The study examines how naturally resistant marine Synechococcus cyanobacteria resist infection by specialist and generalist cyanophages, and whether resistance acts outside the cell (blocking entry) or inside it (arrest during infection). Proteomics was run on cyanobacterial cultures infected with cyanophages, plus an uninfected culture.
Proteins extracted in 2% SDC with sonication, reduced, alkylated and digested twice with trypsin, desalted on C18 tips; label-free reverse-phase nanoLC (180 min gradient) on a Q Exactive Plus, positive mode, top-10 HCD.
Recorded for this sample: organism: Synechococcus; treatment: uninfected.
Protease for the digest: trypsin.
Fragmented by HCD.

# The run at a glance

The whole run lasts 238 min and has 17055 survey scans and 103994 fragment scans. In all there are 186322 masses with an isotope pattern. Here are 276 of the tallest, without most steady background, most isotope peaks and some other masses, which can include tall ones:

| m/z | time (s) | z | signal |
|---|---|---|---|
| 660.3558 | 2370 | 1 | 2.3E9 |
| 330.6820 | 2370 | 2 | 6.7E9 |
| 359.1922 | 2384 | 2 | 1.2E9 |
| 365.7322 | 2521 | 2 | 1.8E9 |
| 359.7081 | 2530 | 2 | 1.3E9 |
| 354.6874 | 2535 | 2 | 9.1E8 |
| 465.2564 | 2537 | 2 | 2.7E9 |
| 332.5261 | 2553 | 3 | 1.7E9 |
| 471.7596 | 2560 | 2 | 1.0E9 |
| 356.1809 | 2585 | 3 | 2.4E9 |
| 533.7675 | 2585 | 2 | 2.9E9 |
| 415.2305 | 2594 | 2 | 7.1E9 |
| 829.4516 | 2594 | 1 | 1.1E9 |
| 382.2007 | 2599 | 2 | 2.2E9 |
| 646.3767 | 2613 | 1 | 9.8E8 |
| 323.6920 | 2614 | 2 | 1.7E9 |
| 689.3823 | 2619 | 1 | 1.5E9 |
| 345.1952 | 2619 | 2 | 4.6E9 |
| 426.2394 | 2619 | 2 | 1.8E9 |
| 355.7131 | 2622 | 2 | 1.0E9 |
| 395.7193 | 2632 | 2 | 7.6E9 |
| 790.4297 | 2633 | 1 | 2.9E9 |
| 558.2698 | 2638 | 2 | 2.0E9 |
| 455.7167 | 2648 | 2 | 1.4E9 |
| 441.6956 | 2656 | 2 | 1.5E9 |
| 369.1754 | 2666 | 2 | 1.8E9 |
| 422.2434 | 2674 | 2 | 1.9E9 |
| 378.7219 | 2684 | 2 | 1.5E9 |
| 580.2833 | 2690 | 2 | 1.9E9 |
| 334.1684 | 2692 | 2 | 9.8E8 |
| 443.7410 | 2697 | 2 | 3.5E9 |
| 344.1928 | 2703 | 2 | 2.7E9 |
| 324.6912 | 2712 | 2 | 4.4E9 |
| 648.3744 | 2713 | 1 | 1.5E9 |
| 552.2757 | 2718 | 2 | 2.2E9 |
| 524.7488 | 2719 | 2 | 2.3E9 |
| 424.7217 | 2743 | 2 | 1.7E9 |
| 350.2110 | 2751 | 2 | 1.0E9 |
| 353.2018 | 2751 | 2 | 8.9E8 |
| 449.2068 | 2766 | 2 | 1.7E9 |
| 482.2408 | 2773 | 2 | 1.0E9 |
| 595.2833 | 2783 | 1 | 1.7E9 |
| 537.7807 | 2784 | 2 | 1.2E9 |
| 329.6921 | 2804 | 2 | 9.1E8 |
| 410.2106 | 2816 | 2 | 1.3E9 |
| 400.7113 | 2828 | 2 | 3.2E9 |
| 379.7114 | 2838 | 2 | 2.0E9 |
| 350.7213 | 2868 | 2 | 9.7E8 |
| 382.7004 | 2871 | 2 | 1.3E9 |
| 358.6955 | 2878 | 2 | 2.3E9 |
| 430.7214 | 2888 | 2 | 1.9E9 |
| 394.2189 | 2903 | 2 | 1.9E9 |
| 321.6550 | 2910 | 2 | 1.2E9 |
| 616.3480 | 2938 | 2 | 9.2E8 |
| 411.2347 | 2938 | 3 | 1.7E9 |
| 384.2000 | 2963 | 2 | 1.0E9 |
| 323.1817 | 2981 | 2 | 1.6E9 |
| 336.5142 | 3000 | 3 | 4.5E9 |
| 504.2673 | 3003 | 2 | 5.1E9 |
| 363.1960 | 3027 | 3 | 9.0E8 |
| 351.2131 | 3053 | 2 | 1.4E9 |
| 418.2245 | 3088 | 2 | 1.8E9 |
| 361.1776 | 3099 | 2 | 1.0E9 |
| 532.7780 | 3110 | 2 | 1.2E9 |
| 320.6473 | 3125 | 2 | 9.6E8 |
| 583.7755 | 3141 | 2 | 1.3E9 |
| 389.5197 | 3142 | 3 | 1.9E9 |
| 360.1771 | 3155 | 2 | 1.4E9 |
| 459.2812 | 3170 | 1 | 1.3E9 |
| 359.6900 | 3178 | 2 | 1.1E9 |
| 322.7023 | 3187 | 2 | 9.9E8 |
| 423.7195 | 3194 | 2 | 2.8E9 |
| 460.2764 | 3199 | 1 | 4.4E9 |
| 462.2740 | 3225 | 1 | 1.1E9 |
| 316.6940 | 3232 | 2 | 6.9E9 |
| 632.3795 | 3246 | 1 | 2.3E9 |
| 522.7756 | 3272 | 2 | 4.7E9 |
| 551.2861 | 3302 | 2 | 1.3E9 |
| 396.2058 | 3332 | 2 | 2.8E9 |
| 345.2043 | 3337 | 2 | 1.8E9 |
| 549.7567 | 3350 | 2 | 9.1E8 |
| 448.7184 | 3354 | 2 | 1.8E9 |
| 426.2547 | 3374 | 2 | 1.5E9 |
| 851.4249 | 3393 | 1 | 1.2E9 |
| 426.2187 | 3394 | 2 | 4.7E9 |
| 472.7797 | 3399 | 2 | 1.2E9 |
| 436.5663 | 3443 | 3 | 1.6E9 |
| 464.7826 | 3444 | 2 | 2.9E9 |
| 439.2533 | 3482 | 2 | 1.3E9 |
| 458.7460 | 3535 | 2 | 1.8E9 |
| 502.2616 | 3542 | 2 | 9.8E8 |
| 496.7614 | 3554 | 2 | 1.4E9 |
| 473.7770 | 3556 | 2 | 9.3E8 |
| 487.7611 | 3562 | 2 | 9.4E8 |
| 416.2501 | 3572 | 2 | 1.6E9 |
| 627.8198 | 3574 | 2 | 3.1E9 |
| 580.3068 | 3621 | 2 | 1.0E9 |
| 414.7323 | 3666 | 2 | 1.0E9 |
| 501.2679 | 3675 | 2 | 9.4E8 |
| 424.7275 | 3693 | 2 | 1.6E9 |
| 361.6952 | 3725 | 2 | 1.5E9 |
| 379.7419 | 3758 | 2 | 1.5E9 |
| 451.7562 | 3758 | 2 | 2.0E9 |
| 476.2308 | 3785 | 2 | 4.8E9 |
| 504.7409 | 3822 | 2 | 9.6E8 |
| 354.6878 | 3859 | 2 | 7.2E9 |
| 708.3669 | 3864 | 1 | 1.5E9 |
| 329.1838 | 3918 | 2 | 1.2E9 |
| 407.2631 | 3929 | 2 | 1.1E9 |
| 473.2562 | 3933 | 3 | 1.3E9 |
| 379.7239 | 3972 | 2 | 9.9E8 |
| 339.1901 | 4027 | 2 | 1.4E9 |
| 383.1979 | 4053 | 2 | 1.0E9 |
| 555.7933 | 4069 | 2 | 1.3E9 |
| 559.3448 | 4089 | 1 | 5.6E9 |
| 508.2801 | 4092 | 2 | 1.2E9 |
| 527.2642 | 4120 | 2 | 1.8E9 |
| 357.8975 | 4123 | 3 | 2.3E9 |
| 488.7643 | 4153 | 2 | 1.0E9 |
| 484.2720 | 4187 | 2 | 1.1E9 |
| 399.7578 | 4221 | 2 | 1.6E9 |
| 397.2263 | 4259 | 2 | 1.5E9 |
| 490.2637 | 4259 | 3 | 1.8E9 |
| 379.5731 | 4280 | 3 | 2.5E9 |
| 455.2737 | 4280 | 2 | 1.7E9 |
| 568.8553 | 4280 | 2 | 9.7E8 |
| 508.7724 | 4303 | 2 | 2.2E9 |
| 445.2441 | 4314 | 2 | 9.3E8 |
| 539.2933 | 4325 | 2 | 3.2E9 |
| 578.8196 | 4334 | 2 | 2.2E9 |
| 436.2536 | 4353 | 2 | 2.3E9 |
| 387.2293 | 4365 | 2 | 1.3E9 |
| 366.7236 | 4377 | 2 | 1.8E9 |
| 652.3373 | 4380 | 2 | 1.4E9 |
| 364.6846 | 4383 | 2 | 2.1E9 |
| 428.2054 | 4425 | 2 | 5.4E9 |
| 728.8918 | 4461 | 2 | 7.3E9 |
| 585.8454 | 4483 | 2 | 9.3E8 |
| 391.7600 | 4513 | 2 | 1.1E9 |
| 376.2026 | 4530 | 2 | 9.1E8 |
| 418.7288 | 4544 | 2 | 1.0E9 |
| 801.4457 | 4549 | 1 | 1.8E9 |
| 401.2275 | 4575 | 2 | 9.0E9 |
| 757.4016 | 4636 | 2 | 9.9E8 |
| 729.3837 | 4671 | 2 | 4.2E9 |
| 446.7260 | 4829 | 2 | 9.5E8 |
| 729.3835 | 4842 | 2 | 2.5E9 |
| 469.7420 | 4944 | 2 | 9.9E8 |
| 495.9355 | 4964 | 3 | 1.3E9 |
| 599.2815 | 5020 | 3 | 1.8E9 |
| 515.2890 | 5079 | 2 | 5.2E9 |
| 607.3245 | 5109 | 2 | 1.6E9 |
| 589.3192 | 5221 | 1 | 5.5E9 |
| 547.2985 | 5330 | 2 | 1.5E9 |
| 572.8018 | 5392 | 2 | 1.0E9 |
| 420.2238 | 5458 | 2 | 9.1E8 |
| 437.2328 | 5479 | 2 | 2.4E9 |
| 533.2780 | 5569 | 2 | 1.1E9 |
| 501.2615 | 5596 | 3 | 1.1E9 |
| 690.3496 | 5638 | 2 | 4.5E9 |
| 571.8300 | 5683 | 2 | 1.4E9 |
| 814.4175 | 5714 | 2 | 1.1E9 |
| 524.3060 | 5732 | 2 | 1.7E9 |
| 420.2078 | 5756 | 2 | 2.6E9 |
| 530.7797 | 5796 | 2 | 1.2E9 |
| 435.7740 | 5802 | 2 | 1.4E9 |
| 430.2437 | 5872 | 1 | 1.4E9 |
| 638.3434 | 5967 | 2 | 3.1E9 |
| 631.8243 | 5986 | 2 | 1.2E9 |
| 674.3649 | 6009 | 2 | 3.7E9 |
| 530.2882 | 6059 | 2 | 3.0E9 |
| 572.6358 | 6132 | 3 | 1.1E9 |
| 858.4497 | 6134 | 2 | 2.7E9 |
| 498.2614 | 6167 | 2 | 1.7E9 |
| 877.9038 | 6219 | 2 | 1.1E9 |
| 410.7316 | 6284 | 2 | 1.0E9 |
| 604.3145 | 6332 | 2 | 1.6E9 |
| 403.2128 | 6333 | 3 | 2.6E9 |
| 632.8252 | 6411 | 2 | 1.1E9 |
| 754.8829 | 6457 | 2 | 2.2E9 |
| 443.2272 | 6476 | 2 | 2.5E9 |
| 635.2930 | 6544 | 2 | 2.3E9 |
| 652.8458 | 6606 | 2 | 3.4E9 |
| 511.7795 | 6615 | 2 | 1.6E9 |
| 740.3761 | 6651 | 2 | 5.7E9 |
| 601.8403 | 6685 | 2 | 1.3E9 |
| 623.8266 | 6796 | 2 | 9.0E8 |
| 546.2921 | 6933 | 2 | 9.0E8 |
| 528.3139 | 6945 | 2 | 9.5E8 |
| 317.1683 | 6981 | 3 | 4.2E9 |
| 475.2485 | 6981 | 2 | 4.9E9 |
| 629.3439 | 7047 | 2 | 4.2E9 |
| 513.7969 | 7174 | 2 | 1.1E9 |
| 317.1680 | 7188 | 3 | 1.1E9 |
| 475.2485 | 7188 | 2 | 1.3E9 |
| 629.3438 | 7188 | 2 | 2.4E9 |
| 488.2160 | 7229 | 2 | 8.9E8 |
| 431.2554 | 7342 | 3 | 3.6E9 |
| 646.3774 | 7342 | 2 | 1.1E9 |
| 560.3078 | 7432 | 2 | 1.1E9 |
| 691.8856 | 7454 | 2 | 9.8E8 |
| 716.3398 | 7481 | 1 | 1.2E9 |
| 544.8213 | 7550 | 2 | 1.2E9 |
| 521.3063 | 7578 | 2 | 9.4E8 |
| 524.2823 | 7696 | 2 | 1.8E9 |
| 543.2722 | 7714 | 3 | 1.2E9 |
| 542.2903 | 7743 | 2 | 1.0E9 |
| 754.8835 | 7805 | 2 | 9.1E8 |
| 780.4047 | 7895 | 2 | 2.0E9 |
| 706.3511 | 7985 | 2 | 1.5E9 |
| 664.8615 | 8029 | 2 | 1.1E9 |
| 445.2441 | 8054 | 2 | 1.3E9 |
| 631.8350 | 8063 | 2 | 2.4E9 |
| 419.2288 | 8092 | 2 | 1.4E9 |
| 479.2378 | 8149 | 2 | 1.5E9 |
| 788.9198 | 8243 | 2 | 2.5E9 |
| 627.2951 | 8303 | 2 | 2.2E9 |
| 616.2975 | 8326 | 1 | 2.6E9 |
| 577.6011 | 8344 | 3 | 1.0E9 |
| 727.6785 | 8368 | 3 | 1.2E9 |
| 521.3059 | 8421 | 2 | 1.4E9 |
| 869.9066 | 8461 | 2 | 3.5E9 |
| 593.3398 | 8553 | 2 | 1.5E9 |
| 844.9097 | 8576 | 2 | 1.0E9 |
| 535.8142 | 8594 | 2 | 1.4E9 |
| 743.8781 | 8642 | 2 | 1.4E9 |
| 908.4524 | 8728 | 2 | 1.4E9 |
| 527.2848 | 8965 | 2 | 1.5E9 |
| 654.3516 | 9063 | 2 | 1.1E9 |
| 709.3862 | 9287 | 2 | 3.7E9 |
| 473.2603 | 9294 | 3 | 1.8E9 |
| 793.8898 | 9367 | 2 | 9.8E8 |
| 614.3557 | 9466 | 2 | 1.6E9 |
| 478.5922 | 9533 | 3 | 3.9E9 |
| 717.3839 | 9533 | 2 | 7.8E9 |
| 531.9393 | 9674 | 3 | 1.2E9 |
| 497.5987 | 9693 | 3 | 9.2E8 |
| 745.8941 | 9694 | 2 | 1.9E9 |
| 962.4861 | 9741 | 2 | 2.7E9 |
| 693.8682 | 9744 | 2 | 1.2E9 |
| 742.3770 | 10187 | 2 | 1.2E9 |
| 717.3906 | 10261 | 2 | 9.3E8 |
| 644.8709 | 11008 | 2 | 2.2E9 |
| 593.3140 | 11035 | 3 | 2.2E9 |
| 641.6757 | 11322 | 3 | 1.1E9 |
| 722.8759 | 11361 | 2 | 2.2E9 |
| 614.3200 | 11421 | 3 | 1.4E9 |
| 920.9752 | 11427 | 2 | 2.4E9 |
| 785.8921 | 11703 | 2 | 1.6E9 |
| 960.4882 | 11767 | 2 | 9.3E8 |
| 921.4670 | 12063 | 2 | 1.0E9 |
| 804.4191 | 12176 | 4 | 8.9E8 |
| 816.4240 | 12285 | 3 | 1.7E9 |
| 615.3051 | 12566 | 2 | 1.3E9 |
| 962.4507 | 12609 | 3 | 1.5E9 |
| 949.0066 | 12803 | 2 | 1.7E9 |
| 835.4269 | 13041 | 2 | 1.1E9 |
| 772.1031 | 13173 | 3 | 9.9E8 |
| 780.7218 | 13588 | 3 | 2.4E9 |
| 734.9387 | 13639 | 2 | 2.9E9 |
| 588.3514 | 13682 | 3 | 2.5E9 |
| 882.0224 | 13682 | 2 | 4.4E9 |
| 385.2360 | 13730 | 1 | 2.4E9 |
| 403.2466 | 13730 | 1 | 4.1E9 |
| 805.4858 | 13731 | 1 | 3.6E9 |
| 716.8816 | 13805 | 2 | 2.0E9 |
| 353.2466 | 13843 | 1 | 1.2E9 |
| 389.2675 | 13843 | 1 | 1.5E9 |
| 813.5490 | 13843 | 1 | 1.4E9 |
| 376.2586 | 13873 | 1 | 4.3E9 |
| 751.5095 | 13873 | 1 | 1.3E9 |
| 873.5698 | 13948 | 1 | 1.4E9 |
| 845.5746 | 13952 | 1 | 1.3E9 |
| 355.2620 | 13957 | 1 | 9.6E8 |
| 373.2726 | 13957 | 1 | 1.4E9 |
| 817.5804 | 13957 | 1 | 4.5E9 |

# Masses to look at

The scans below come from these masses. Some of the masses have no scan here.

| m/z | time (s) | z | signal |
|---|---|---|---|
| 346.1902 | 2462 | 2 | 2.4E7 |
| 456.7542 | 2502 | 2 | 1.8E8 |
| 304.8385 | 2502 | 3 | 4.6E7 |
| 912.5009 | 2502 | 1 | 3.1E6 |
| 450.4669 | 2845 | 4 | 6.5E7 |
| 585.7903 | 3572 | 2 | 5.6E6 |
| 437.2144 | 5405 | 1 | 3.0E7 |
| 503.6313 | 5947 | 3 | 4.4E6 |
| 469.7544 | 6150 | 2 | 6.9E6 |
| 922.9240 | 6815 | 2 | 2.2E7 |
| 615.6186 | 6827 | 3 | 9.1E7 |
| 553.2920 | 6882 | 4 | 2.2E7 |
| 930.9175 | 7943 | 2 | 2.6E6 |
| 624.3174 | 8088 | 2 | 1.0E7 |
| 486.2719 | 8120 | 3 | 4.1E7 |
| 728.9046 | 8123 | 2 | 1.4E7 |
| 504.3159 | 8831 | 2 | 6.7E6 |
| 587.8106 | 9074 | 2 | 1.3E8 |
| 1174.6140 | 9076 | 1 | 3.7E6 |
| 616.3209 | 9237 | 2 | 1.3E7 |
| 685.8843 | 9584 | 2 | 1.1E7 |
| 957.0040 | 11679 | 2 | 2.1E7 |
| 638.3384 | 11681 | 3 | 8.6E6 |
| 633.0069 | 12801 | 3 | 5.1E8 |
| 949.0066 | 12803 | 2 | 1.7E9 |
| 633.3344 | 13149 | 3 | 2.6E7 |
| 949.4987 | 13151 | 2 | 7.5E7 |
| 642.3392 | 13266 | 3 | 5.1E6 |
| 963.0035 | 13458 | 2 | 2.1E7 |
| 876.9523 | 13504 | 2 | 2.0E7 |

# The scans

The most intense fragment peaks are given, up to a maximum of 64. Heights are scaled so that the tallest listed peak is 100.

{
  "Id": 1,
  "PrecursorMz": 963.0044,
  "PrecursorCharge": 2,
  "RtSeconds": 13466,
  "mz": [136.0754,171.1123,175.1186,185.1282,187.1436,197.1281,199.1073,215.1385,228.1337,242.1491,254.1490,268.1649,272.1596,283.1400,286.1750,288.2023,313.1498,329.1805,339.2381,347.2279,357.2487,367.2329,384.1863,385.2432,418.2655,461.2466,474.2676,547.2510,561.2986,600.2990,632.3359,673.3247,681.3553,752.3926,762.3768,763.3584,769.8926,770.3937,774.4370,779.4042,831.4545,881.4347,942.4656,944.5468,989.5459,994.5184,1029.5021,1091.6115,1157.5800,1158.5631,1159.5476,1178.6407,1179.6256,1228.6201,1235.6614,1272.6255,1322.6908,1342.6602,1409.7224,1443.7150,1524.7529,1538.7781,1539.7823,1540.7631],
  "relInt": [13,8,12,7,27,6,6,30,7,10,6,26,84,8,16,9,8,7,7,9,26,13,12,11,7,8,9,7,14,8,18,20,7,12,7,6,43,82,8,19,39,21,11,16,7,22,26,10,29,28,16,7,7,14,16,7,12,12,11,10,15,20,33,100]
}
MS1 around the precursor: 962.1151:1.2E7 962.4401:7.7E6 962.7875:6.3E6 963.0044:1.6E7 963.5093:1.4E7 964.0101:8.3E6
Matched peaks:
175.12,y1 +R
681.36,y5
752.39,y6 +A
881.43,y7 +E
994.52,y8 +I
1157.58,y9 +Y
1228.62,y10 +A
1342.66,y11 +N
1443.72,y12 +T
1540.76,y13 +P
215.14,b2 +TL
272.16,b3 +G
385.24,b4 +L
762.38,y13-NH3²⁺
197.13,b2-H2O
254.15,b3-H2O
367.23,b4-H2O
187.14,a2
357.25,a4
268.16,int GLP
313.15,int PTN
384.19,int PTNA
547.25,int PTNAY
136.08,Y immonium
Best match: TLGLPTNAYIEALT(fo)YTR
Probability correct: 45%
Also possible: TLGLPTNAYIEALTYT(fo)R [45%]

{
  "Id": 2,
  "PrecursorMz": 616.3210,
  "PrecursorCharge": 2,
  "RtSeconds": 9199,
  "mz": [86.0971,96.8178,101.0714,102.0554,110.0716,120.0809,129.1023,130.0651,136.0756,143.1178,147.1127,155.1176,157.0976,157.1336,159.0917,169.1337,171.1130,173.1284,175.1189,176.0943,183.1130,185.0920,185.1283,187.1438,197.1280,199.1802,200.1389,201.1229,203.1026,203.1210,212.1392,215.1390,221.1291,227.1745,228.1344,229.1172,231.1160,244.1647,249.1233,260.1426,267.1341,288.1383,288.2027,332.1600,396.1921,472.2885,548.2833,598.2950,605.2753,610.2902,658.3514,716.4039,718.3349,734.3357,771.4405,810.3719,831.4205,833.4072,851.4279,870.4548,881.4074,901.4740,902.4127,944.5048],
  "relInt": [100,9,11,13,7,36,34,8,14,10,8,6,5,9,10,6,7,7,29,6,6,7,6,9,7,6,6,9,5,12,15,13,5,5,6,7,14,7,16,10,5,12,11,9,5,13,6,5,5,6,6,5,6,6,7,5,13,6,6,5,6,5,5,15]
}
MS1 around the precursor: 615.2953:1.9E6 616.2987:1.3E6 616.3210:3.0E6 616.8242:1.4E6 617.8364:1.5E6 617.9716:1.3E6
Matched peaks:
175.12,y1 +R
718.33,y6
831.42,y7 +I
944.50,y8 +I
157.10,b1 +(cam)-V
288.14,b2 +M
129.10,a1
260.14,a2
86.10,L/I immonium
102.06,E immonium
Best match: (cam)-VMIIDLDAER
Probability correct: 65%

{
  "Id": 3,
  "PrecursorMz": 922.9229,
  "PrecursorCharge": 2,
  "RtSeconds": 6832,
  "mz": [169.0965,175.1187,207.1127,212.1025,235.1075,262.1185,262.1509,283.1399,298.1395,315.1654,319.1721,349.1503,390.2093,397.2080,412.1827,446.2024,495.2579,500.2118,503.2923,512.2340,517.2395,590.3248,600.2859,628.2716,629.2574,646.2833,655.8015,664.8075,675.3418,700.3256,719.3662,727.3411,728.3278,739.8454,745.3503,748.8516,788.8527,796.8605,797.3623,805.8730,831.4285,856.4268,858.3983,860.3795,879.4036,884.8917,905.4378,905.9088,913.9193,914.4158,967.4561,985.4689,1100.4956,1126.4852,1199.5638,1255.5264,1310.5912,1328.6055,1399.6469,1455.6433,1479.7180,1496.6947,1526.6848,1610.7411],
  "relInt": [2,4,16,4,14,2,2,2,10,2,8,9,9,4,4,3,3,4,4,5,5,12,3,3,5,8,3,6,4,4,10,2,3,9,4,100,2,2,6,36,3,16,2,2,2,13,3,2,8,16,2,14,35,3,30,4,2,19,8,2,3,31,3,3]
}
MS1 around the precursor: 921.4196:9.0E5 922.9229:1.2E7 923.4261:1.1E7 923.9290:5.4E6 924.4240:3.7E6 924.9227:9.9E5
Matched peaks:
175.12,y1 +R
262.15,y2 +S
319.17,y3 +G
390.21,y4 +A
503.29,y5 +L
590.32,y6 +S
719.37,y7 +E
856.43,y8 +H
985.47,y9 +E
1100.50,y10 +D
1199.56,y11 +V
600.29,y11²⁺
1328.61,y12 +E
664.81,y12²⁺
1399.65,y13 +A
700.33,y13²⁺
1496.69,y14 +P
748.85,y14²⁺
1610.74,y15 +N
805.87,y15²⁺
879.40,y16²⁺ +F
235.11,b2 +SF
349.15,b3 +N
446.20,b4 +P
517.24,b5 +A
646.28,b6 +E
745.35,b7 +V
860.38,b8 +D
1126.49,b10 +EH
1255.53,b11 +E
1455.64,b13 +SL
728.33,b13²⁺
1526.68,b14 +A
967.46,y9-H2O
1310.59,y12-H2O
655.80,y12-H2O²⁺
739.85,y14-H2O²⁺
796.86,y15-H2O²⁺
797.36,y15-NH3²⁺
500.21,b5-NH3
629.26,b6-NH3
727.34,b7-H2O
207.11,a2
913.92,precursor-H2O²⁺
914.42,precursor-NH3²⁺
169.10,int PA
212.10,int NP
262.12,int FN
283.14,int NPA
298.14,int PAE
397.21,int PAEV
412.18,int NPAE
512.23,int PAEVD
Best match: SFNPAEVDEHESLAGSR
Probability correct: 99%

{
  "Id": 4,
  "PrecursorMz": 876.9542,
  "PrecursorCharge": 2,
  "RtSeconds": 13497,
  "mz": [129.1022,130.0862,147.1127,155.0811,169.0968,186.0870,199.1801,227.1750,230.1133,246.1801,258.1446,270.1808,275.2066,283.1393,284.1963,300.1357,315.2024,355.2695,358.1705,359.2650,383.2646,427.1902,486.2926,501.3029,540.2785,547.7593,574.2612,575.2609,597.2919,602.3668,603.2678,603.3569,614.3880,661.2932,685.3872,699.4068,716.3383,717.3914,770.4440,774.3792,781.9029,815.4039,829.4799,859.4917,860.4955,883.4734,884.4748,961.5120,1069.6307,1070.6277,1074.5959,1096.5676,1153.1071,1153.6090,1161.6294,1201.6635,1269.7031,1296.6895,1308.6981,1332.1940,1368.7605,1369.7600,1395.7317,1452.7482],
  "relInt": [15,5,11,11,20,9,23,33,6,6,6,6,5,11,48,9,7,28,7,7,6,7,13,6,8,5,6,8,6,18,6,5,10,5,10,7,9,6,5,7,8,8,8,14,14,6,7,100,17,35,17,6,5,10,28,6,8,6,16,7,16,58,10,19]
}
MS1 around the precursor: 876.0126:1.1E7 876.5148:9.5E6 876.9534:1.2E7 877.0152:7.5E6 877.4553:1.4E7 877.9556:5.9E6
Matched peaks:
147.11,y1 +K
246.18,y2 +V
359.27,y3 +L
602.37,y5 +GW
717.39,y6 +D
961.51,y8 +PF
1074.60,y9 +L
1161.63,y10 +S
1308.70,y11 +F
1395.73,y12 +S
1452.75,y13 +G
358.17,b4
129.10,y1-H2O
130.09,y1-NH3
781.90,y14-H2O²⁺
155.08,b2-H2O
283.14,b3-H2O
427.19,b5-H2O
574.26,b6-H2O
661.29,b7-H2O
774.38,b8-H2O
716.34,int PFDGWL
Best match: ATQGSFSLPFDGWLVK
Probability correct: 99%
Probably mixed in: LIGVPAMPLPLYPELK/2 at m/z 876.01, with b2 227.18, b3 284.20, b4 383.26, y4 486.29, y7 859.49, y9 1069.63, y12 1368.76

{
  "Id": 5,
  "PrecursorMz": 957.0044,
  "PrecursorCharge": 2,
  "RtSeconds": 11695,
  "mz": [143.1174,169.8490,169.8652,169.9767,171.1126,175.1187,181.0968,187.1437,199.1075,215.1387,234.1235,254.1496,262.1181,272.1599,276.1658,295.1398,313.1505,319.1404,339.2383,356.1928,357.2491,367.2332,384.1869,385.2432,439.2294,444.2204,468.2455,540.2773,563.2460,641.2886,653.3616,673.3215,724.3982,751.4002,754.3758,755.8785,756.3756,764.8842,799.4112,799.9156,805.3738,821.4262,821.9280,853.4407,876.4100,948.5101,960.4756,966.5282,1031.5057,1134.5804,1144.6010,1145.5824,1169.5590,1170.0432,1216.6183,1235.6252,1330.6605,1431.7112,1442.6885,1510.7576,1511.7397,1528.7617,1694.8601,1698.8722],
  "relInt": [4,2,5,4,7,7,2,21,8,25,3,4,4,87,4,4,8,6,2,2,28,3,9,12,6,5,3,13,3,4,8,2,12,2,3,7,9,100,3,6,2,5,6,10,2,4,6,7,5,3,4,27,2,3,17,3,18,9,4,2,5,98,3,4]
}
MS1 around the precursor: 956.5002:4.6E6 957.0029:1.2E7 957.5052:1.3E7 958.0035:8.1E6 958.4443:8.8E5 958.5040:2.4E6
Matched peaks: none
Best match: none found

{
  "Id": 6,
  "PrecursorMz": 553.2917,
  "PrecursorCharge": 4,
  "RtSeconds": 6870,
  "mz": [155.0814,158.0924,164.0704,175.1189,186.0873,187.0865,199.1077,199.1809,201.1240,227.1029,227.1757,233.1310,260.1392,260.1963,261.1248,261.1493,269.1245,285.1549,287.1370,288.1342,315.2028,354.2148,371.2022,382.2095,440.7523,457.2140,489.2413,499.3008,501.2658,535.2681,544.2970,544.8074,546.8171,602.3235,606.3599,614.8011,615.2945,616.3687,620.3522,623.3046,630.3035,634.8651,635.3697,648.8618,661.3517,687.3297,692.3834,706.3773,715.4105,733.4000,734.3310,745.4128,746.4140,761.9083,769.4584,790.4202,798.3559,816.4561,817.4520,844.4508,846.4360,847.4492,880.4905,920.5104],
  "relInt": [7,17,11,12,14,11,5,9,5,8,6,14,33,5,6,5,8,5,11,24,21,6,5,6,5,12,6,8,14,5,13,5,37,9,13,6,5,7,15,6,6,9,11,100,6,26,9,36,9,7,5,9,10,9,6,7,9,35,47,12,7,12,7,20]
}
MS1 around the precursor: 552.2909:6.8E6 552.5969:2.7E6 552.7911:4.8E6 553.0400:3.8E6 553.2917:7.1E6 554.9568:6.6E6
Matched peaks:
315.20,y3 +PAK
501.27,y5 +GE
630.30,y6 +E
687.33,y7 +G
457.21,y9²⁺ +PE
371.20,b3 +RVD
546.82,b10²⁺
620.35,b11²⁺ +F
648.86,b12²⁺ +G
761.91,b14²⁺ +PE
790.42,b15²⁺ +G
201.12,y2-NH3
798.36,y8-H2O
Best match: RVDLQRPGVAFGPEGEGEPAK via the M+1 peak
Probability correct: 90%

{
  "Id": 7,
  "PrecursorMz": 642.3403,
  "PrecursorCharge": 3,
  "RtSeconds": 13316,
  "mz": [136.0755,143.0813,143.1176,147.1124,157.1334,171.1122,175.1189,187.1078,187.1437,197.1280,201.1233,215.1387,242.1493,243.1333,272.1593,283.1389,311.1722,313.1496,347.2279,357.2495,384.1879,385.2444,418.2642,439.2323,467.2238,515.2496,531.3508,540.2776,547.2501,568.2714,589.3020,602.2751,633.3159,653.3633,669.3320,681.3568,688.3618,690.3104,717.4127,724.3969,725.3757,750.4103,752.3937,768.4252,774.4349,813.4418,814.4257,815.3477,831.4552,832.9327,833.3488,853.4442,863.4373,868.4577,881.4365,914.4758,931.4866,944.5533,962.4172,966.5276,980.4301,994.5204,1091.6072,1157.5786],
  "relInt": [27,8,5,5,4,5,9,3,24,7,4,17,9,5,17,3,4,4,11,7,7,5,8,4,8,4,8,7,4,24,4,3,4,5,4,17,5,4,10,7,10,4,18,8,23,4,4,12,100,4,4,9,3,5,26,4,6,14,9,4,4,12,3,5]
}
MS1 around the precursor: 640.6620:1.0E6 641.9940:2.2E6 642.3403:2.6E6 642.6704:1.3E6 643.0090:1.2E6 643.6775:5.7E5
Matched peaks:
175.12,y1 +R
467.22,y3 +YT(fo)
568.27,y4 +T
681.36,y5 +L
752.39,y6 +A
881.44,y7 +E
994.52,y8 +I
1157.58,y9 +Y
215.14,b2 +TL
272.16,b3 +G
385.24,b4 +L
768.43,b8
931.49,b9 +Y
197.13,b2-H2O
750.41,b8-H2O
187.14,a2
357.25,a4
313.15,int PTN
384.19,int PTNA
547.25,int PTNAY
136.08,Y immonium
Best match: TLGLPTNAYIEALTYT(fo)R
Probability correct: 65%
Also possible: TLGLPTNAYIEALT(fo)YTR [20%]

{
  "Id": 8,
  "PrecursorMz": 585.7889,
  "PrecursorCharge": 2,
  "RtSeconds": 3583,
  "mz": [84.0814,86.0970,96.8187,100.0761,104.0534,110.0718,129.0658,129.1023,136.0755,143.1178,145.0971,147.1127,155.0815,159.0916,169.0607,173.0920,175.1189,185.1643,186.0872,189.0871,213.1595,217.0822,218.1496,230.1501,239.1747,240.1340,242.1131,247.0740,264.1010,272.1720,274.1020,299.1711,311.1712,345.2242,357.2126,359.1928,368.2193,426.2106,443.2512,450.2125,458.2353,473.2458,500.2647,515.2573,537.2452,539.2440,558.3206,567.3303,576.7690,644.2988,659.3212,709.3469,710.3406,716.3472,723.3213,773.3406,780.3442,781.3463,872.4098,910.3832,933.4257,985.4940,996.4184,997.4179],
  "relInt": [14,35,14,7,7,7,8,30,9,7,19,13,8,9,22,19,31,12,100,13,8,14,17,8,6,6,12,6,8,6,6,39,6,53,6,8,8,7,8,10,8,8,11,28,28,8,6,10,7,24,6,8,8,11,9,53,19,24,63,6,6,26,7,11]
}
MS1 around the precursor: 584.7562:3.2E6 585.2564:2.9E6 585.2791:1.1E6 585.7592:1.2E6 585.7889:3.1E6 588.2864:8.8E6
Matched peaks:
175.12,y1 +R
458.24,y4 +PGE
515.26,y5 +G
644.30,y6 +E
773.34,y7 +E
872.41,y8 +V
985.49,y9 +I
186.09,b2 +GQ
299.17,b3 +I
169.06,b2-NH3
155.08,int GP
185.16,int IV-CO
213.16,int IV
86.10,L/I immonium
Best match: GQIVEEGPGER
Probability correct: 99%
Probably mixed in: ATSEGWSGM(ox)AR/2 at m/z 584.76, with b2 173.09, y4 450.21, y5 537.25, y6 723.32, y7 780.34, y9 996.42

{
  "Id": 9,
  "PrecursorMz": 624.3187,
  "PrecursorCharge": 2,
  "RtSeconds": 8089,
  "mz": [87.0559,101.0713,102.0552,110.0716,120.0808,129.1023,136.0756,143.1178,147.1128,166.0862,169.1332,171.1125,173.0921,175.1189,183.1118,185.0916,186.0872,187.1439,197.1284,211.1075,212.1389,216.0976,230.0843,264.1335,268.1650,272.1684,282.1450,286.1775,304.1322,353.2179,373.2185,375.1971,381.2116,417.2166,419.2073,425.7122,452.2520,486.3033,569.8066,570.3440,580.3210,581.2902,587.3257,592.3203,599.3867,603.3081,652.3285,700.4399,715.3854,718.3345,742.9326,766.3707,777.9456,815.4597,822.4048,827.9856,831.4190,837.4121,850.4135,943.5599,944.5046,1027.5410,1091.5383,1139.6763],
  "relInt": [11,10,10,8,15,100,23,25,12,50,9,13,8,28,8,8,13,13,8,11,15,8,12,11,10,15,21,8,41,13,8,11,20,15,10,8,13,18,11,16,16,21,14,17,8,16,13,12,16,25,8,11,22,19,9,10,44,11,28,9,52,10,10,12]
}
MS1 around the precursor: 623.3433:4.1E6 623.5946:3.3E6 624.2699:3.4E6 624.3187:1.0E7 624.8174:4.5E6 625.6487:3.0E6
Matched peaks:
175.12,y1 +R
375.20,y3 +AE
603.31,y5 +LD
718.33,y6 +D
831.42,y7 +I
944.50,y8 +I
1091.54,y9 +M(ox)
304.13,b2 +(cam)-VM(ox)
417.22,b3 +I
1027.54,y9-CH4SO
353.22,b3-CH4SO
129.10,a1
592.32,precursor-CH4SO²⁺
102.06,E immonium
Best match: (cam)-VM(ox)IIDLDAER
Probability correct: 85%

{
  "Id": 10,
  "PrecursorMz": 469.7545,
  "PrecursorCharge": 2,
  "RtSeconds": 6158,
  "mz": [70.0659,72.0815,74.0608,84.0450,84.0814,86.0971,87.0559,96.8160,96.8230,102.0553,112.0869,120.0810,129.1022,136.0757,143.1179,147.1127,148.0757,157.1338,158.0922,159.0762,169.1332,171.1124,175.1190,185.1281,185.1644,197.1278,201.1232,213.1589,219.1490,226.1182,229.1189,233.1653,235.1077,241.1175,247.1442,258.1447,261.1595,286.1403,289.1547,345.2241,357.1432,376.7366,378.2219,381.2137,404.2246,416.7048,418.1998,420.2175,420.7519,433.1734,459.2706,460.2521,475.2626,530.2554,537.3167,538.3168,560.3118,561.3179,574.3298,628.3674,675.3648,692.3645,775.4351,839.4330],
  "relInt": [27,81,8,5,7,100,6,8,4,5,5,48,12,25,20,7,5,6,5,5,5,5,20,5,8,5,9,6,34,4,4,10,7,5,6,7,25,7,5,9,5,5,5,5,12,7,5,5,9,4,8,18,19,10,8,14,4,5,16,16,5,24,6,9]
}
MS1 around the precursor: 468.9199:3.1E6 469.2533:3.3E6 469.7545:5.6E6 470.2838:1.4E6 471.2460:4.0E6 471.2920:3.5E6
Matched peaks:
147.11,y1 +K
692.36,y6
839.43,y7 +F
420.22,y7²⁺
247.14,b2 +VF
129.10,y1-H2O
628.37,y6-CH4SO
775.44,y7-CH4SO
219.15,a2
433.17,int GEM(ox)V
72.08,V immonium
84.05,E-H2O immonium
84.08,K-NH3 immonium
86.10,L/I immonium
102.06,E immonium
120.08,F immonium
Best match: VFGEM(ox)VLK
Probability correct: 85%

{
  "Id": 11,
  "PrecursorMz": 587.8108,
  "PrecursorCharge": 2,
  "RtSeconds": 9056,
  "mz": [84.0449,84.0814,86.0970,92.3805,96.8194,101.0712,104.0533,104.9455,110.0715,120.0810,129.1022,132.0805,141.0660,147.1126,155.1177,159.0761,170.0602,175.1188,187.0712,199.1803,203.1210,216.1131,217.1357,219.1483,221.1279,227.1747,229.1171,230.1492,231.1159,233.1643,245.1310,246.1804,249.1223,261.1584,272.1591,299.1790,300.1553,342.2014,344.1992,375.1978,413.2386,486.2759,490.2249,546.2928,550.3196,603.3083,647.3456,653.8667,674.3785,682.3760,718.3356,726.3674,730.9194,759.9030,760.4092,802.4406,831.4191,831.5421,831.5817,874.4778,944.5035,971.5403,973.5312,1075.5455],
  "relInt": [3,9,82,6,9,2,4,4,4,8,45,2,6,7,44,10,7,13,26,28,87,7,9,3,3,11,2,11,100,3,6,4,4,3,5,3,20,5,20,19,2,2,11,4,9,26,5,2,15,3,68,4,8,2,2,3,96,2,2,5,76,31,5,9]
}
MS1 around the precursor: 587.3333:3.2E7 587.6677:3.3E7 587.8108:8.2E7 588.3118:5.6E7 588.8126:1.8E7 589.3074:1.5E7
Compared with scan 9, the neutral mass is about 73.02 Da lighter. The peaks in common include scan 9's y1, y3, y5, y6, y7 and y8. Moved by the same mass: that scan's b2 to 231.12, b3 to 344.20.
Matched peaks:
175.12,y1 +R
375.20,y3 +AE
490.22,y4 +D
603.31,y5 +L
718.34,y6 +D
831.42,y7 +I
944.50,y8 +I
1075.55,y9 +M
231.12,b2 +VM
344.20,b3 +I
203.12,a2
159.08,int DA-CO
187.07,int DA
199.18,int II-CO
217.14,int MI-CO
227.17,int II
229.12,int ID
245.13,int MI
300.16,int LDA
342.20,int IID
84.04,E-H2O immonium
86.10,L/I immonium
104.05,M immonium
Best match: VMIIDLDAER
Probability correct: 99%

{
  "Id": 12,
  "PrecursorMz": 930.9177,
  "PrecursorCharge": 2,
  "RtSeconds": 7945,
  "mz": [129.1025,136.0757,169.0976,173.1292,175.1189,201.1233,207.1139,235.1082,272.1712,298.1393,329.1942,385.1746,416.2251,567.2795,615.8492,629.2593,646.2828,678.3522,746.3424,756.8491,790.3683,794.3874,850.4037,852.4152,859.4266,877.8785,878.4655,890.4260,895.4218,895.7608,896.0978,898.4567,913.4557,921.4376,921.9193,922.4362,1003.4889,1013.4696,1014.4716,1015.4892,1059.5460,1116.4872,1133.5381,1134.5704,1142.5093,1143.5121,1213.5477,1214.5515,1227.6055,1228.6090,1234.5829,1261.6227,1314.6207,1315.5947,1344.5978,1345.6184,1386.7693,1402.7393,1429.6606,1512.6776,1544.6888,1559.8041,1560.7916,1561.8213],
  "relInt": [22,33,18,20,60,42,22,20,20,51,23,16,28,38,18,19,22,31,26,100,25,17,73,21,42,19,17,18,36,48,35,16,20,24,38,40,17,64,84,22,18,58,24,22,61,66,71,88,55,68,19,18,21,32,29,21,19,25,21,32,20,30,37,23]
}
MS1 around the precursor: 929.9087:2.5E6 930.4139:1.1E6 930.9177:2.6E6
Matched peaks:
175.12,y1 +R
1116.49,y10
1344.60,y12 +EV
1512.68,y14 +PA
756.85,y14²⁺
235.11,b2 +SF
646.28,b6
629.26,b6-NH3
207.11,a2
921.92,precursor-H2O²⁺
Best match: SFNPAEVDEH(ox)ESLAGSR
Probability correct: 35%

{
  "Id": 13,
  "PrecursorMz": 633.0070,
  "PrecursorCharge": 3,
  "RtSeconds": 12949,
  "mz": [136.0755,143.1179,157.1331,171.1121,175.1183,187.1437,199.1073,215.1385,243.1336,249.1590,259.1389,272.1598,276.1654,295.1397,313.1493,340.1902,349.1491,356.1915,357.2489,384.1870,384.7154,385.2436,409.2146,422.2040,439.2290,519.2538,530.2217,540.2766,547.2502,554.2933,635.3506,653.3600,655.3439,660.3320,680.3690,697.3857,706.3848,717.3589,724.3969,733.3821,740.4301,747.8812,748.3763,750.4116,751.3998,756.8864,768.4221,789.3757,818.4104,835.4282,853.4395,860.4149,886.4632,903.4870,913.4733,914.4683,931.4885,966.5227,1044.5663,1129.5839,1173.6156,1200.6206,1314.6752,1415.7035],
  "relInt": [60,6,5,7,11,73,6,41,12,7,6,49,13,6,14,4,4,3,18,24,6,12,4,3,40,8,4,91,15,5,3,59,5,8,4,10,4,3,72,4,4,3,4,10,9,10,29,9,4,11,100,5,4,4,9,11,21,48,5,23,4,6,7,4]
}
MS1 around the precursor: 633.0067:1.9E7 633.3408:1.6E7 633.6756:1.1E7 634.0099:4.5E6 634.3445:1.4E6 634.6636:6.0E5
Matched peaks:
175.12,y1 +R
276.17,y2 +T
439.23,y3 +Y
540.28,y4 +T
653.36,y5 +L
724.40,y6 +A
853.44,y7 +E
966.52,y8 +I
1129.58,y9 +Y
1200.62,y10 +A
1314.68,y11 +N
1415.70,y12 +T
756.89,y13²⁺ +P
215.14,b2 +TL
272.16,b3 +G
385.24,b4 +L
697.39,b7 +PTN
768.42,b8 +A
931.49,b9 +Y
1044.57,b10 +I
1173.62,b11 +E
259.14,y2-NH3
422.20,y3-NH3
635.35,y5-H2O
706.38,y6-H2O
835.43,y7-H2O
747.88,y13-H2O²⁺
748.38,y13-NH3²⁺
750.41,b8-H2O
751.40,b8-NH3
913.47,b9-H2O
914.47,b9-NH3
187.14,a2
357.25,a4
740.43,a8
903.49,a9
143.12,int LG-CO
171.11,int LG
199.11,int PT
243.13,int IE
295.14,int PTN-H2O
313.15,int PTN
349.15,int NAY
384.19,int PTNA
547.25,int PTNAY
660.33,int PTNAYI
136.08,Y immonium
Best match: TLGLPTNAYIEALTYTR
Probability correct: 99%

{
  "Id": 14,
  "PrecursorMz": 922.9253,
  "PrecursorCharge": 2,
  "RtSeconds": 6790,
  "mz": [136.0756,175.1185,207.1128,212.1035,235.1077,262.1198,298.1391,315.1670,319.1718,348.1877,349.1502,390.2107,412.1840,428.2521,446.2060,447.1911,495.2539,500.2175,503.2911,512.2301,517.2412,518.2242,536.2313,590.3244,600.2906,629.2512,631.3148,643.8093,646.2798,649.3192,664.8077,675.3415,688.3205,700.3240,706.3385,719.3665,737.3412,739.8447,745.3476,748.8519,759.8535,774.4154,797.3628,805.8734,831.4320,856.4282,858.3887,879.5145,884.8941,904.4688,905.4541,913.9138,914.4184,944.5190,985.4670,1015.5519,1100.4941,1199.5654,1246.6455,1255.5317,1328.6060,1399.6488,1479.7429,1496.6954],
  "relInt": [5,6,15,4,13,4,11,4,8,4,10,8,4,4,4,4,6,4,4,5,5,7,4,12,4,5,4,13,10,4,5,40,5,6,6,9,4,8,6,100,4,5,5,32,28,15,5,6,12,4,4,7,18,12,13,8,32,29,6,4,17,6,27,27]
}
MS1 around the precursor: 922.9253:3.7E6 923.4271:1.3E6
The same precursor as scan 3. Shared peaks include that scan's y11²⁺, y12, y12²⁺, y13, y13²⁺, y14, y14²⁺ and y15²⁺.
Matched peaks:
175.12,y1 +R
319.17,y3 +GS
390.21,y4 +A
503.29,y5 +L
590.32,y6 +S
719.37,y7 +E
856.43,y8 +H
985.47,y9 +E
1100.49,y10 +D
1199.57,y11 +V
600.29,y11²⁺
1328.61,y12 +E
664.81,y12²⁺
1399.65,y13 +A
700.32,y13²⁺
1496.70,y14 +P
748.85,y14²⁺
805.87,y15²⁺ +N
235.11,b2 +SF
349.15,b3 +N
446.21,b4 +P
517.24,b5 +A
646.28,b6 +E
745.35,b7 +V
1255.53,b11
739.84,y14-H2O²⁺
797.36,y15-NH3²⁺
500.22,b5-NH3
629.25,b6-NH3
207.11,a2
913.91,precursor-H2O²⁺
914.42,precursor-NH3²⁺
212.10,int NP
262.12,int FN
298.14,int PAE
412.18,int NPAE
Best match: SFNPAEVDEHESLAGSR
Probability correct: 99%

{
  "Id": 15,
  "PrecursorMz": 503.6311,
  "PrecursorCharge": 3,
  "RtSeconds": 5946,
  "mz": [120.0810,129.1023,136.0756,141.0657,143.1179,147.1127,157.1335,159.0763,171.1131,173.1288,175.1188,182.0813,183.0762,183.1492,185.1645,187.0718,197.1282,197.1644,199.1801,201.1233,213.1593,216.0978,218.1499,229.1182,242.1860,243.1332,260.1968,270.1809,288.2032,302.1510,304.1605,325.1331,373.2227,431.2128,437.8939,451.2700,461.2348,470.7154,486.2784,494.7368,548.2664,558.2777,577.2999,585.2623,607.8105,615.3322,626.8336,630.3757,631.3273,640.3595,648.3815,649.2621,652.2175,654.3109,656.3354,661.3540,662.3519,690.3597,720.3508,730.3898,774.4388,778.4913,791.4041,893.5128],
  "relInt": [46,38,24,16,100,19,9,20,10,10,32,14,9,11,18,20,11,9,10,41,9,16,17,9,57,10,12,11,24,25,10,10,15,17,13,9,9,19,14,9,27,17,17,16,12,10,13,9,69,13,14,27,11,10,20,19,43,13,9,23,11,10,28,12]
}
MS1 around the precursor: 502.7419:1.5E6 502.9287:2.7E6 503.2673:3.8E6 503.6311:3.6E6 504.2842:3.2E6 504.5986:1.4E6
Matched peaks:
147.11,y1 +K
218.15,y2 +A
461.23,y5 +GAD
548.27,y6 +S
661.35,y7 +L
774.44,y8 +L
242.19,b2 +KL
129.10,y1-H2O
201.12,y2-NH3
Best match: KLGHVTVLLSGADAK
Probability correct: 99%

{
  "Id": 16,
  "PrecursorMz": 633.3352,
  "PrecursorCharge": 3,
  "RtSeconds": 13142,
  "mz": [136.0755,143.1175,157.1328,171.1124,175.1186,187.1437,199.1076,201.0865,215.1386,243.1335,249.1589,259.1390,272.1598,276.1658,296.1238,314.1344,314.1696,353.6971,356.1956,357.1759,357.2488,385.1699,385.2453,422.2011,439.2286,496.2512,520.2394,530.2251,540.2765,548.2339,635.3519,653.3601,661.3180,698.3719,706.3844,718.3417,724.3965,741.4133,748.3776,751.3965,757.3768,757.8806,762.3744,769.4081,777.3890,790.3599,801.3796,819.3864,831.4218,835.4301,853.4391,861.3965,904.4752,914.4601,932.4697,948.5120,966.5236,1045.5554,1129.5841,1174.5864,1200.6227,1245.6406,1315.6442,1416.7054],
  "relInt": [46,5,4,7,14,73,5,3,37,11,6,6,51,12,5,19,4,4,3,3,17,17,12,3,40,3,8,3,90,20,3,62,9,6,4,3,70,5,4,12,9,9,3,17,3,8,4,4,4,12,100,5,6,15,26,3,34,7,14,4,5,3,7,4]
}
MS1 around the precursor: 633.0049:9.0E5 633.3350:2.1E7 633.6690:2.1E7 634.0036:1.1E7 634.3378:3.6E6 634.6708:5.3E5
Relative to scan 13, the neutral mass is about 0.98 Da heavier. The peaks in common include scan 13's y3, y4, y5, y6, y7, y8, y9 and y10. Moved by the same mass: that scan's b7 to 698.37, b8 to 769.41, b9 to 932.47, b10 to 1045.56, b11 to 1174.59.
Matched peaks:
175.12,y1 +R
276.17,y2 +T
439.23,y3 +Y
540.28,y4 +T
653.36,y5 +L
724.40,y6 +A
853.44,y7 +E
966.52,y8 +I
1129.58,y9 +Y
1200.62,y10 +A
1315.64,y11 +N(deam)
1416.71,y12 +T
757.38,y13²⁺ +P
215.14,b2 +TL
272.16,b3 +G
385.25,b4 +L
698.37,b7 +PTN(deam)
769.41,b8 +A
932.47,b9 +Y
1045.56,b10 +I
1174.59,b11 +E
1245.64,b12 +A
259.14,y2-NH3
422.20,y3-NH3
635.35,y5-H2O
706.38,y6-H2O
353.70,y6-H2O²⁺
835.43,y7-H2O
948.51,y8-H2O
748.38,y13-H2O²⁺
751.40,b8-H2O
914.46,b9-H2O
187.14,a2
357.25,a4
741.41,a8
904.48,a9
143.12,int LG-CO
171.11,int LG
199.11,int PT
201.09,int EA
243.13,int IE
296.12,int PTN(deam)-H2O
314.13,int PTN(deam)
314.17,int IEA
385.17,int PTN(deam)A
548.23,int PTN(deam)AY
661.32,int PTN(deam)AYI
136.08,Y immonium
757.88,y13²⁺ M+1
Best match: TLGLPTN(deam)AYIEALTYTR
Probability correct: 99%

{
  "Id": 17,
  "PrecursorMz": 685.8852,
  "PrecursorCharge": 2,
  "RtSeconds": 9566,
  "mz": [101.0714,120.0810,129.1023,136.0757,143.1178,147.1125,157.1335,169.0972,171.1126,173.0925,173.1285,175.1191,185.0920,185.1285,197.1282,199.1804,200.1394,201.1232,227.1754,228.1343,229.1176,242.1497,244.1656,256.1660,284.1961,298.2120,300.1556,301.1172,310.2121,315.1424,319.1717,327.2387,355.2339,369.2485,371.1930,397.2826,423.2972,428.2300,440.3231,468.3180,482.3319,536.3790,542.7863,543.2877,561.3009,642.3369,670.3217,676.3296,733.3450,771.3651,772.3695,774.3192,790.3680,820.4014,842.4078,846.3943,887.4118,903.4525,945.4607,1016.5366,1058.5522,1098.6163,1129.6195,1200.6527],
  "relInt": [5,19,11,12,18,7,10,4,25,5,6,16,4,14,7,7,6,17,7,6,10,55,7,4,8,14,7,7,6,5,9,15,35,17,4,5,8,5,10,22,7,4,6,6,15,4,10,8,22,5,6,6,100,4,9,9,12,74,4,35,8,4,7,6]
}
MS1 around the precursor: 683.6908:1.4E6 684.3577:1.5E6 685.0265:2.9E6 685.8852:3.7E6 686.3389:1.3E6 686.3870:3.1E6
Matched peaks:
175.12,y1 +R
319.17,y3 +GS
561.30,y5 +IE
676.33,y6 +D
733.35,y7 +G
790.37,y8 +G
903.45,y9 +L
1016.54,y10 +L
1129.62,y11 +L
1200.65,y12 +A
171.11,b2 +AV
242.15,b3 +A
355.23,b4 +L
468.32,b5 +L
543.29,y5-H2O
143.12,a2
327.24,a4
440.32,a5
157.13,int AL-CO
185.13,int AL
199.18,int LL-CO
201.12,int DI-CO
227.18,int LL
228.13,int LGG
229.12,int DI
284.20,int VAL
298.21,int ALL
300.16,int IEG
397.28,int VALL
Best match: AVALLLGGDIEGSR
Probability correct: 99%

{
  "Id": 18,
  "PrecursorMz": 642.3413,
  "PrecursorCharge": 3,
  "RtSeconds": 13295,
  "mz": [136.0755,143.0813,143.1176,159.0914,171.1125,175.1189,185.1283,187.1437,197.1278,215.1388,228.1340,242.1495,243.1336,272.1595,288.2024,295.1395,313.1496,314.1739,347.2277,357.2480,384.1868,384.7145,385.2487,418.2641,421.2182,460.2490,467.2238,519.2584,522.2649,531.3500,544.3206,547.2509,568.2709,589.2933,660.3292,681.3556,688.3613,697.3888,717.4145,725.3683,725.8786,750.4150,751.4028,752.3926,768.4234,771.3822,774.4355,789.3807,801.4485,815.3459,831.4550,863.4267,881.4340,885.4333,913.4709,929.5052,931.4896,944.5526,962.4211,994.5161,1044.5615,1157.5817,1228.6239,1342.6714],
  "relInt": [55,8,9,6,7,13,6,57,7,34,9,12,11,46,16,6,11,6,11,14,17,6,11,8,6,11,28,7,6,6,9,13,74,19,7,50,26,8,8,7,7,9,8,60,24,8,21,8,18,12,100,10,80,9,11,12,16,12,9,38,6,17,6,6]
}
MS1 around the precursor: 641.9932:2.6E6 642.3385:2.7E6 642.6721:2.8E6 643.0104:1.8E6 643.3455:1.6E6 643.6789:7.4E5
Relative to scan 13, this peptide measures about 28.00 Da heavier. Shared peaks include that scan's b2, b3, b7, b8, b9, b10 and y1. Shifted by that mass: that scan's y3 to 467.22, y4 to 568.27, y5 to 681.36, y6 to 752.39, y7 to 881.43.
Matched peaks:
175.12,y1 +R
467.22,y3 +YT(fo)
568.27,y4 +T
681.36,y5 +L
752.39,y6 +A
881.43,y7 +E
994.52,y8 +I
1157.58,y9 +Y
1228.62,y10 +A
1342.67,y11 +N
215.14,b2 +TL
272.16,b3 +G
697.39,b7
768.42,b8 +A
931.49,b9 +Y
1044.56,b10 +I
863.43,y7-H2O
197.13,b2-H2O
750.42,b8-H2O
751.40,b8-NH3
913.47,b9-H2O
187.14,a2
143.12,int LG-CO
171.11,int LG
185.13,int AL
243.13,int IE
295.14,int PTN-H2O
313.15,int PTN
384.19,int PTNA
547.25,int PTNAY
136.08,Y immonium
Best match: TLGLPTNAYIEALTYT(fo)R
Probability correct: 85%

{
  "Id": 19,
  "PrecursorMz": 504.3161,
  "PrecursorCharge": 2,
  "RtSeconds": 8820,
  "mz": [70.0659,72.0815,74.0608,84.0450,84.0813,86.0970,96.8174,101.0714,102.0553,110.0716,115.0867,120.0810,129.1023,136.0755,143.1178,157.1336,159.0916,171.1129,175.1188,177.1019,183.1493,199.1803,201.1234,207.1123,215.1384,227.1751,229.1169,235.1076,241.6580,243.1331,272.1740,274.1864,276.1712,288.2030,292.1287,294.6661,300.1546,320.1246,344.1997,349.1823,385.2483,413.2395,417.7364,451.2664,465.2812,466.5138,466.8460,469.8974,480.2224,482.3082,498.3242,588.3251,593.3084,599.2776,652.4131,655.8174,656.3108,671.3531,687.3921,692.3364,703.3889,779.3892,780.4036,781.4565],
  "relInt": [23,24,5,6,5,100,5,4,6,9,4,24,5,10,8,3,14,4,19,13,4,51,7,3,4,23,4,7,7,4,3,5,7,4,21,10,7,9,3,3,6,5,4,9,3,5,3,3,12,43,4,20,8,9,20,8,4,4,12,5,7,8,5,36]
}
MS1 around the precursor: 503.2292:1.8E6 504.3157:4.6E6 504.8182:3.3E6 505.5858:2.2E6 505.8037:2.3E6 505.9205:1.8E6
Matched peaks:
175.12,y1 +R
288.20,y2 +I
482.31,y4 +PP
241.66,y4²⁺
652.41,y6 +GL
781.46,y7 +E
227.18,b2 +LL
413.24,b4 +EG
465.28,y4-NH3
199.18,a2
143.12,int GL-CO
171.11,int GL
215.14,int LE-CO
243.13,int LE
300.15,int LEG
70.07,P immonium
84.05,E-H2O immonium
86.10,L/I immonium
102.06,E immonium
Best match: LLEGLPPIR
Probability correct: 99%

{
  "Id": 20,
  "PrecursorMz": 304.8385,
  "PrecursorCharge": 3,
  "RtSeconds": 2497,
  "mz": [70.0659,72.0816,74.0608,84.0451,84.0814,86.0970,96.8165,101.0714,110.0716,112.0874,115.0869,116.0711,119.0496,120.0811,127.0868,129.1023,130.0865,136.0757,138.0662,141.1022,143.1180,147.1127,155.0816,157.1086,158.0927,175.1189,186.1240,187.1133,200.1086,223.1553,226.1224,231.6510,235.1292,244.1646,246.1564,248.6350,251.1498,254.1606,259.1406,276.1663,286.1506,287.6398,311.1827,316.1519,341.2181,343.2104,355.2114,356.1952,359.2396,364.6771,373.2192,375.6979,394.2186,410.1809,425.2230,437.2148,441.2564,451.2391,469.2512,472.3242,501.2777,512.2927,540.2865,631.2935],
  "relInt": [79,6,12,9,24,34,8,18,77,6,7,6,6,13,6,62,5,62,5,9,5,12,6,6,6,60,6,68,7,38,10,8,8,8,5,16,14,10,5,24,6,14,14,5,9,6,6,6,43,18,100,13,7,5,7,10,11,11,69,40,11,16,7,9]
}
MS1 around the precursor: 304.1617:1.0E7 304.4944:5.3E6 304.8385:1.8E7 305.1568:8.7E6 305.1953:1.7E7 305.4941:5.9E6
Matched peaks:
175.12,y1 +R
276.17,y2 +T
373.22,y3 +P
187.11,y3²⁺
501.28,y5 +GA
254.16,b2 +RP
311.18,b3 +G
469.25,b5 +TG
235.13,b5²⁺
540.29,b6 +A
157.11,y1-H2O
158.09,y1-NH3
259.14,y2-NH3
355.21,y3-H2O
356.20,y3-NH3
394.22,b4-H2O
451.24,b5-H2O
226.12,b5-H2O²⁺
441.26,a5
512.29,a6
127.09,int PG-CO
155.08,int PG
70.07,P immonium
74.06,T immonium
112.09,R-NH3 immonium
Best match: RPGTGAPTR
Probability correct: 99%

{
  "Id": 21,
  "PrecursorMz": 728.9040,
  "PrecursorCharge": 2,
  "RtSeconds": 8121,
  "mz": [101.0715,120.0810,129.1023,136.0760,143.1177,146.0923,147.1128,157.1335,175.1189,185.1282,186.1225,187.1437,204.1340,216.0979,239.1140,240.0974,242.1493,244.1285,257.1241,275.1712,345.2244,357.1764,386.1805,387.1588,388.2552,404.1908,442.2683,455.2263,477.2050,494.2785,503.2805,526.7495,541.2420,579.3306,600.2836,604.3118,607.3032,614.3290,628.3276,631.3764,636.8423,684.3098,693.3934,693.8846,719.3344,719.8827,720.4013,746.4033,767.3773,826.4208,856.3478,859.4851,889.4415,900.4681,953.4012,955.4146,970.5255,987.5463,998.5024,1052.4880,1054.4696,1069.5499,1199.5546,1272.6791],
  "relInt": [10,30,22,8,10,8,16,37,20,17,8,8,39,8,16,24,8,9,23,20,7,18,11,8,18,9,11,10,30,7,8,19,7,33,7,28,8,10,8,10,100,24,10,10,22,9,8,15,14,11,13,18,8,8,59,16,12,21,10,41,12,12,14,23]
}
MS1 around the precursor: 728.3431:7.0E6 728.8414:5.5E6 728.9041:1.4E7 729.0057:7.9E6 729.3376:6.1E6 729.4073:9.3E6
Matched peaks:
147.11,y1 +K
204.13,y2 +G
275.17,y3 +A
388.26,y4 +L
503.28,y5 +D
631.38,y6 +K
746.40,y7 +D
859.49,y8 +L
987.55,y9 +Q
494.28,y9²⁺
579.33,y11²⁺ +GI
1272.68,y12 +N(deam)
636.84,y12²⁺
185.13,b2 +AL
357.18,b4 +N(deam)G
1069.55,b10
129.10,y1-H2O
186.12,y2-H2O
970.53,y9-NH3
628.33,y12-NH3²⁺
157.13,a2
242.15,int IQ
244.13,int DK
101.07,Q immonium
Best match: ALN(deam)GIQLDKDLAGK
Probability correct: 99%

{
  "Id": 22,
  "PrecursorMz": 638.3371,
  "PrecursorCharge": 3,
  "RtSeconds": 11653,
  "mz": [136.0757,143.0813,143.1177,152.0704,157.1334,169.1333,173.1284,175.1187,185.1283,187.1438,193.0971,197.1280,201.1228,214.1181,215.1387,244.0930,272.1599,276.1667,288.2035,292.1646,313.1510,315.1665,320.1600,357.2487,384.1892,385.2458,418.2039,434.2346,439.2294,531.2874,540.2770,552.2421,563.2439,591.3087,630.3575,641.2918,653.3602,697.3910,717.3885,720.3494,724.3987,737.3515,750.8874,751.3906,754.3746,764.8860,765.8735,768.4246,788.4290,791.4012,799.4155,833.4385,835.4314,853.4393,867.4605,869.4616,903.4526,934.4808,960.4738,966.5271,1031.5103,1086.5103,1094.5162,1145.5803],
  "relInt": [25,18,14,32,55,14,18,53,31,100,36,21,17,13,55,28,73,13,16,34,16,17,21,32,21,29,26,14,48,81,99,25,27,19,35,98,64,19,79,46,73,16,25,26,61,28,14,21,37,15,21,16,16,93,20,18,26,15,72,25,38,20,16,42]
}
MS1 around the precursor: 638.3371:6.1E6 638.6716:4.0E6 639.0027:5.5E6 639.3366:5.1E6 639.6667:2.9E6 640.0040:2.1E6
Matched peaks: none
Best match: unknown

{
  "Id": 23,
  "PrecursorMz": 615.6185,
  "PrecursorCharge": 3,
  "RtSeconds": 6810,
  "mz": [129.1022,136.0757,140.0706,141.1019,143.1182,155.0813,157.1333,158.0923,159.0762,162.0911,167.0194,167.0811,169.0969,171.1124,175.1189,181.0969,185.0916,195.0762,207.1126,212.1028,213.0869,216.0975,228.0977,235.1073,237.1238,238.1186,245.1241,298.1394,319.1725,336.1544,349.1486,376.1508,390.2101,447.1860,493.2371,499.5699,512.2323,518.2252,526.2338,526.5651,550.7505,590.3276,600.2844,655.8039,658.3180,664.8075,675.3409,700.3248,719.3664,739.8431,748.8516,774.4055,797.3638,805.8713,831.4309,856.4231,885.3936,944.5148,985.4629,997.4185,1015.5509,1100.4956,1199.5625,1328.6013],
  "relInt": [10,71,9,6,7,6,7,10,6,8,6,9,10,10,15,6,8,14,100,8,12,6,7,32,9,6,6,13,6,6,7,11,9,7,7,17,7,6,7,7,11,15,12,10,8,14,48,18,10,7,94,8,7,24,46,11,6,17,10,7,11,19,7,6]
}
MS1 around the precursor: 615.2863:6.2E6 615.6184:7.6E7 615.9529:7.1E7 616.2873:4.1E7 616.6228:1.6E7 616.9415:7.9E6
The same neutral mass as scan 14, in a different charge state and at about the same time. The peaks in common include scan 14's y10, y11, y11²⁺, y12, y12²⁺, y13²⁺, y14²⁺ and y15²⁺.
Matched peaks:
175.12,y1 +R
319.17,y3 +GS
390.21,y4 +A
590.33,y6 +SL
719.37,y7 +E
856.42,y8 +H
985.46,y9 +E
493.24,y9²⁺
1100.50,y10 +D
550.75,y10²⁺
1199.56,y11 +V
600.28,y11²⁺
1328.60,y12 +E
664.81,y12²⁺
700.32,y13²⁺ +A
748.85,y14²⁺ +P
499.57,y14³⁺
805.87,y15²⁺ +N
235.11,b2 +SF
349.15,b3 +N
158.09,y1-NH3
245.12,y2-NH3
655.80,y12-H2O²⁺
739.84,y14-H2O²⁺
797.36,y15-NH3²⁺
207.11,a2
141.10,int PA-CO
169.10,int PA
212.10,int NP
216.10,int AGS
298.14,int PAE
512.23,int PAEVD
Best match: SFNPAEVDEHESLAGSR
Probability correct: 99%

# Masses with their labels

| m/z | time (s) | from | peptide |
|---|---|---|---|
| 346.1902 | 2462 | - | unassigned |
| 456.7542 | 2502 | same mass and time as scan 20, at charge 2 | RPGTGAPTR |
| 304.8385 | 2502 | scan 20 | RPGTGAPTR |
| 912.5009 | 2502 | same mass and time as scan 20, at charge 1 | RPGTGAPTR |
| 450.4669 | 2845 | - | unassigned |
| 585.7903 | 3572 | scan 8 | GQIVEEGPGER |
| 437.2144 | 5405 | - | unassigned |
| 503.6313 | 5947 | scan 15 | KLGHVTVLLSGADAK |
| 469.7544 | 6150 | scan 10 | VFGEM(ox)VLK |
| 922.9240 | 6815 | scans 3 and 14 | SFNPAEVDEHESLAGSR |
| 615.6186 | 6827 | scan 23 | SFNPAEVDEHESLAGSR |
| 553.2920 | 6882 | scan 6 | RVDLQRPGVAFGPEGEGEPAK via the M+1 peak |
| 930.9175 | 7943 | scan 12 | SFNPAEVDEH(ox)ESLAGSR (only a guess) |
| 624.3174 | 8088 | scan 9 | (cam)-VM(ox)IIDLDAER |
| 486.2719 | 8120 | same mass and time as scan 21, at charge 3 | ALN(deam)GIQLDKDLAGK |
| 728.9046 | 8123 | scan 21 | ALN(deam)GIQLDKDLAGK |
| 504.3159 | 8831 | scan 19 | LLEGLPPIR |
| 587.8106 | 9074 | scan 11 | VMIIDLDAER |
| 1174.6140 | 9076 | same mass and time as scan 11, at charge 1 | VMIIDLDAER |
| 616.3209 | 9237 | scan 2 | (cam)-VMIIDLDAER (uncertain) |
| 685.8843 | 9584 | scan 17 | AVALLLGGDIEGSR |
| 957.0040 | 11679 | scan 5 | unassigned |
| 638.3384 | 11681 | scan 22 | unassigned |
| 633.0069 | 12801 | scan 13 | TLGLPTNAYIEALTYTR |
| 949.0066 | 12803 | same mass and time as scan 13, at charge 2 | TLGLPTNAYIEALTYTR |
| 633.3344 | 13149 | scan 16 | TLGLPTN(deam)AYIEALTYTR |
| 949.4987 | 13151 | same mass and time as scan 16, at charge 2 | TLGLPTN(deam)AYIEALTYTR |
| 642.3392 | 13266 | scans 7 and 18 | TLGLPTNAYIEALTYT(fo)R |
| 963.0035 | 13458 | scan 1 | TLGLPTNAYIEALT(fo)YTR (site uncertain) |
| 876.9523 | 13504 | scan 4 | ATQGSFSLPFDGWLVK |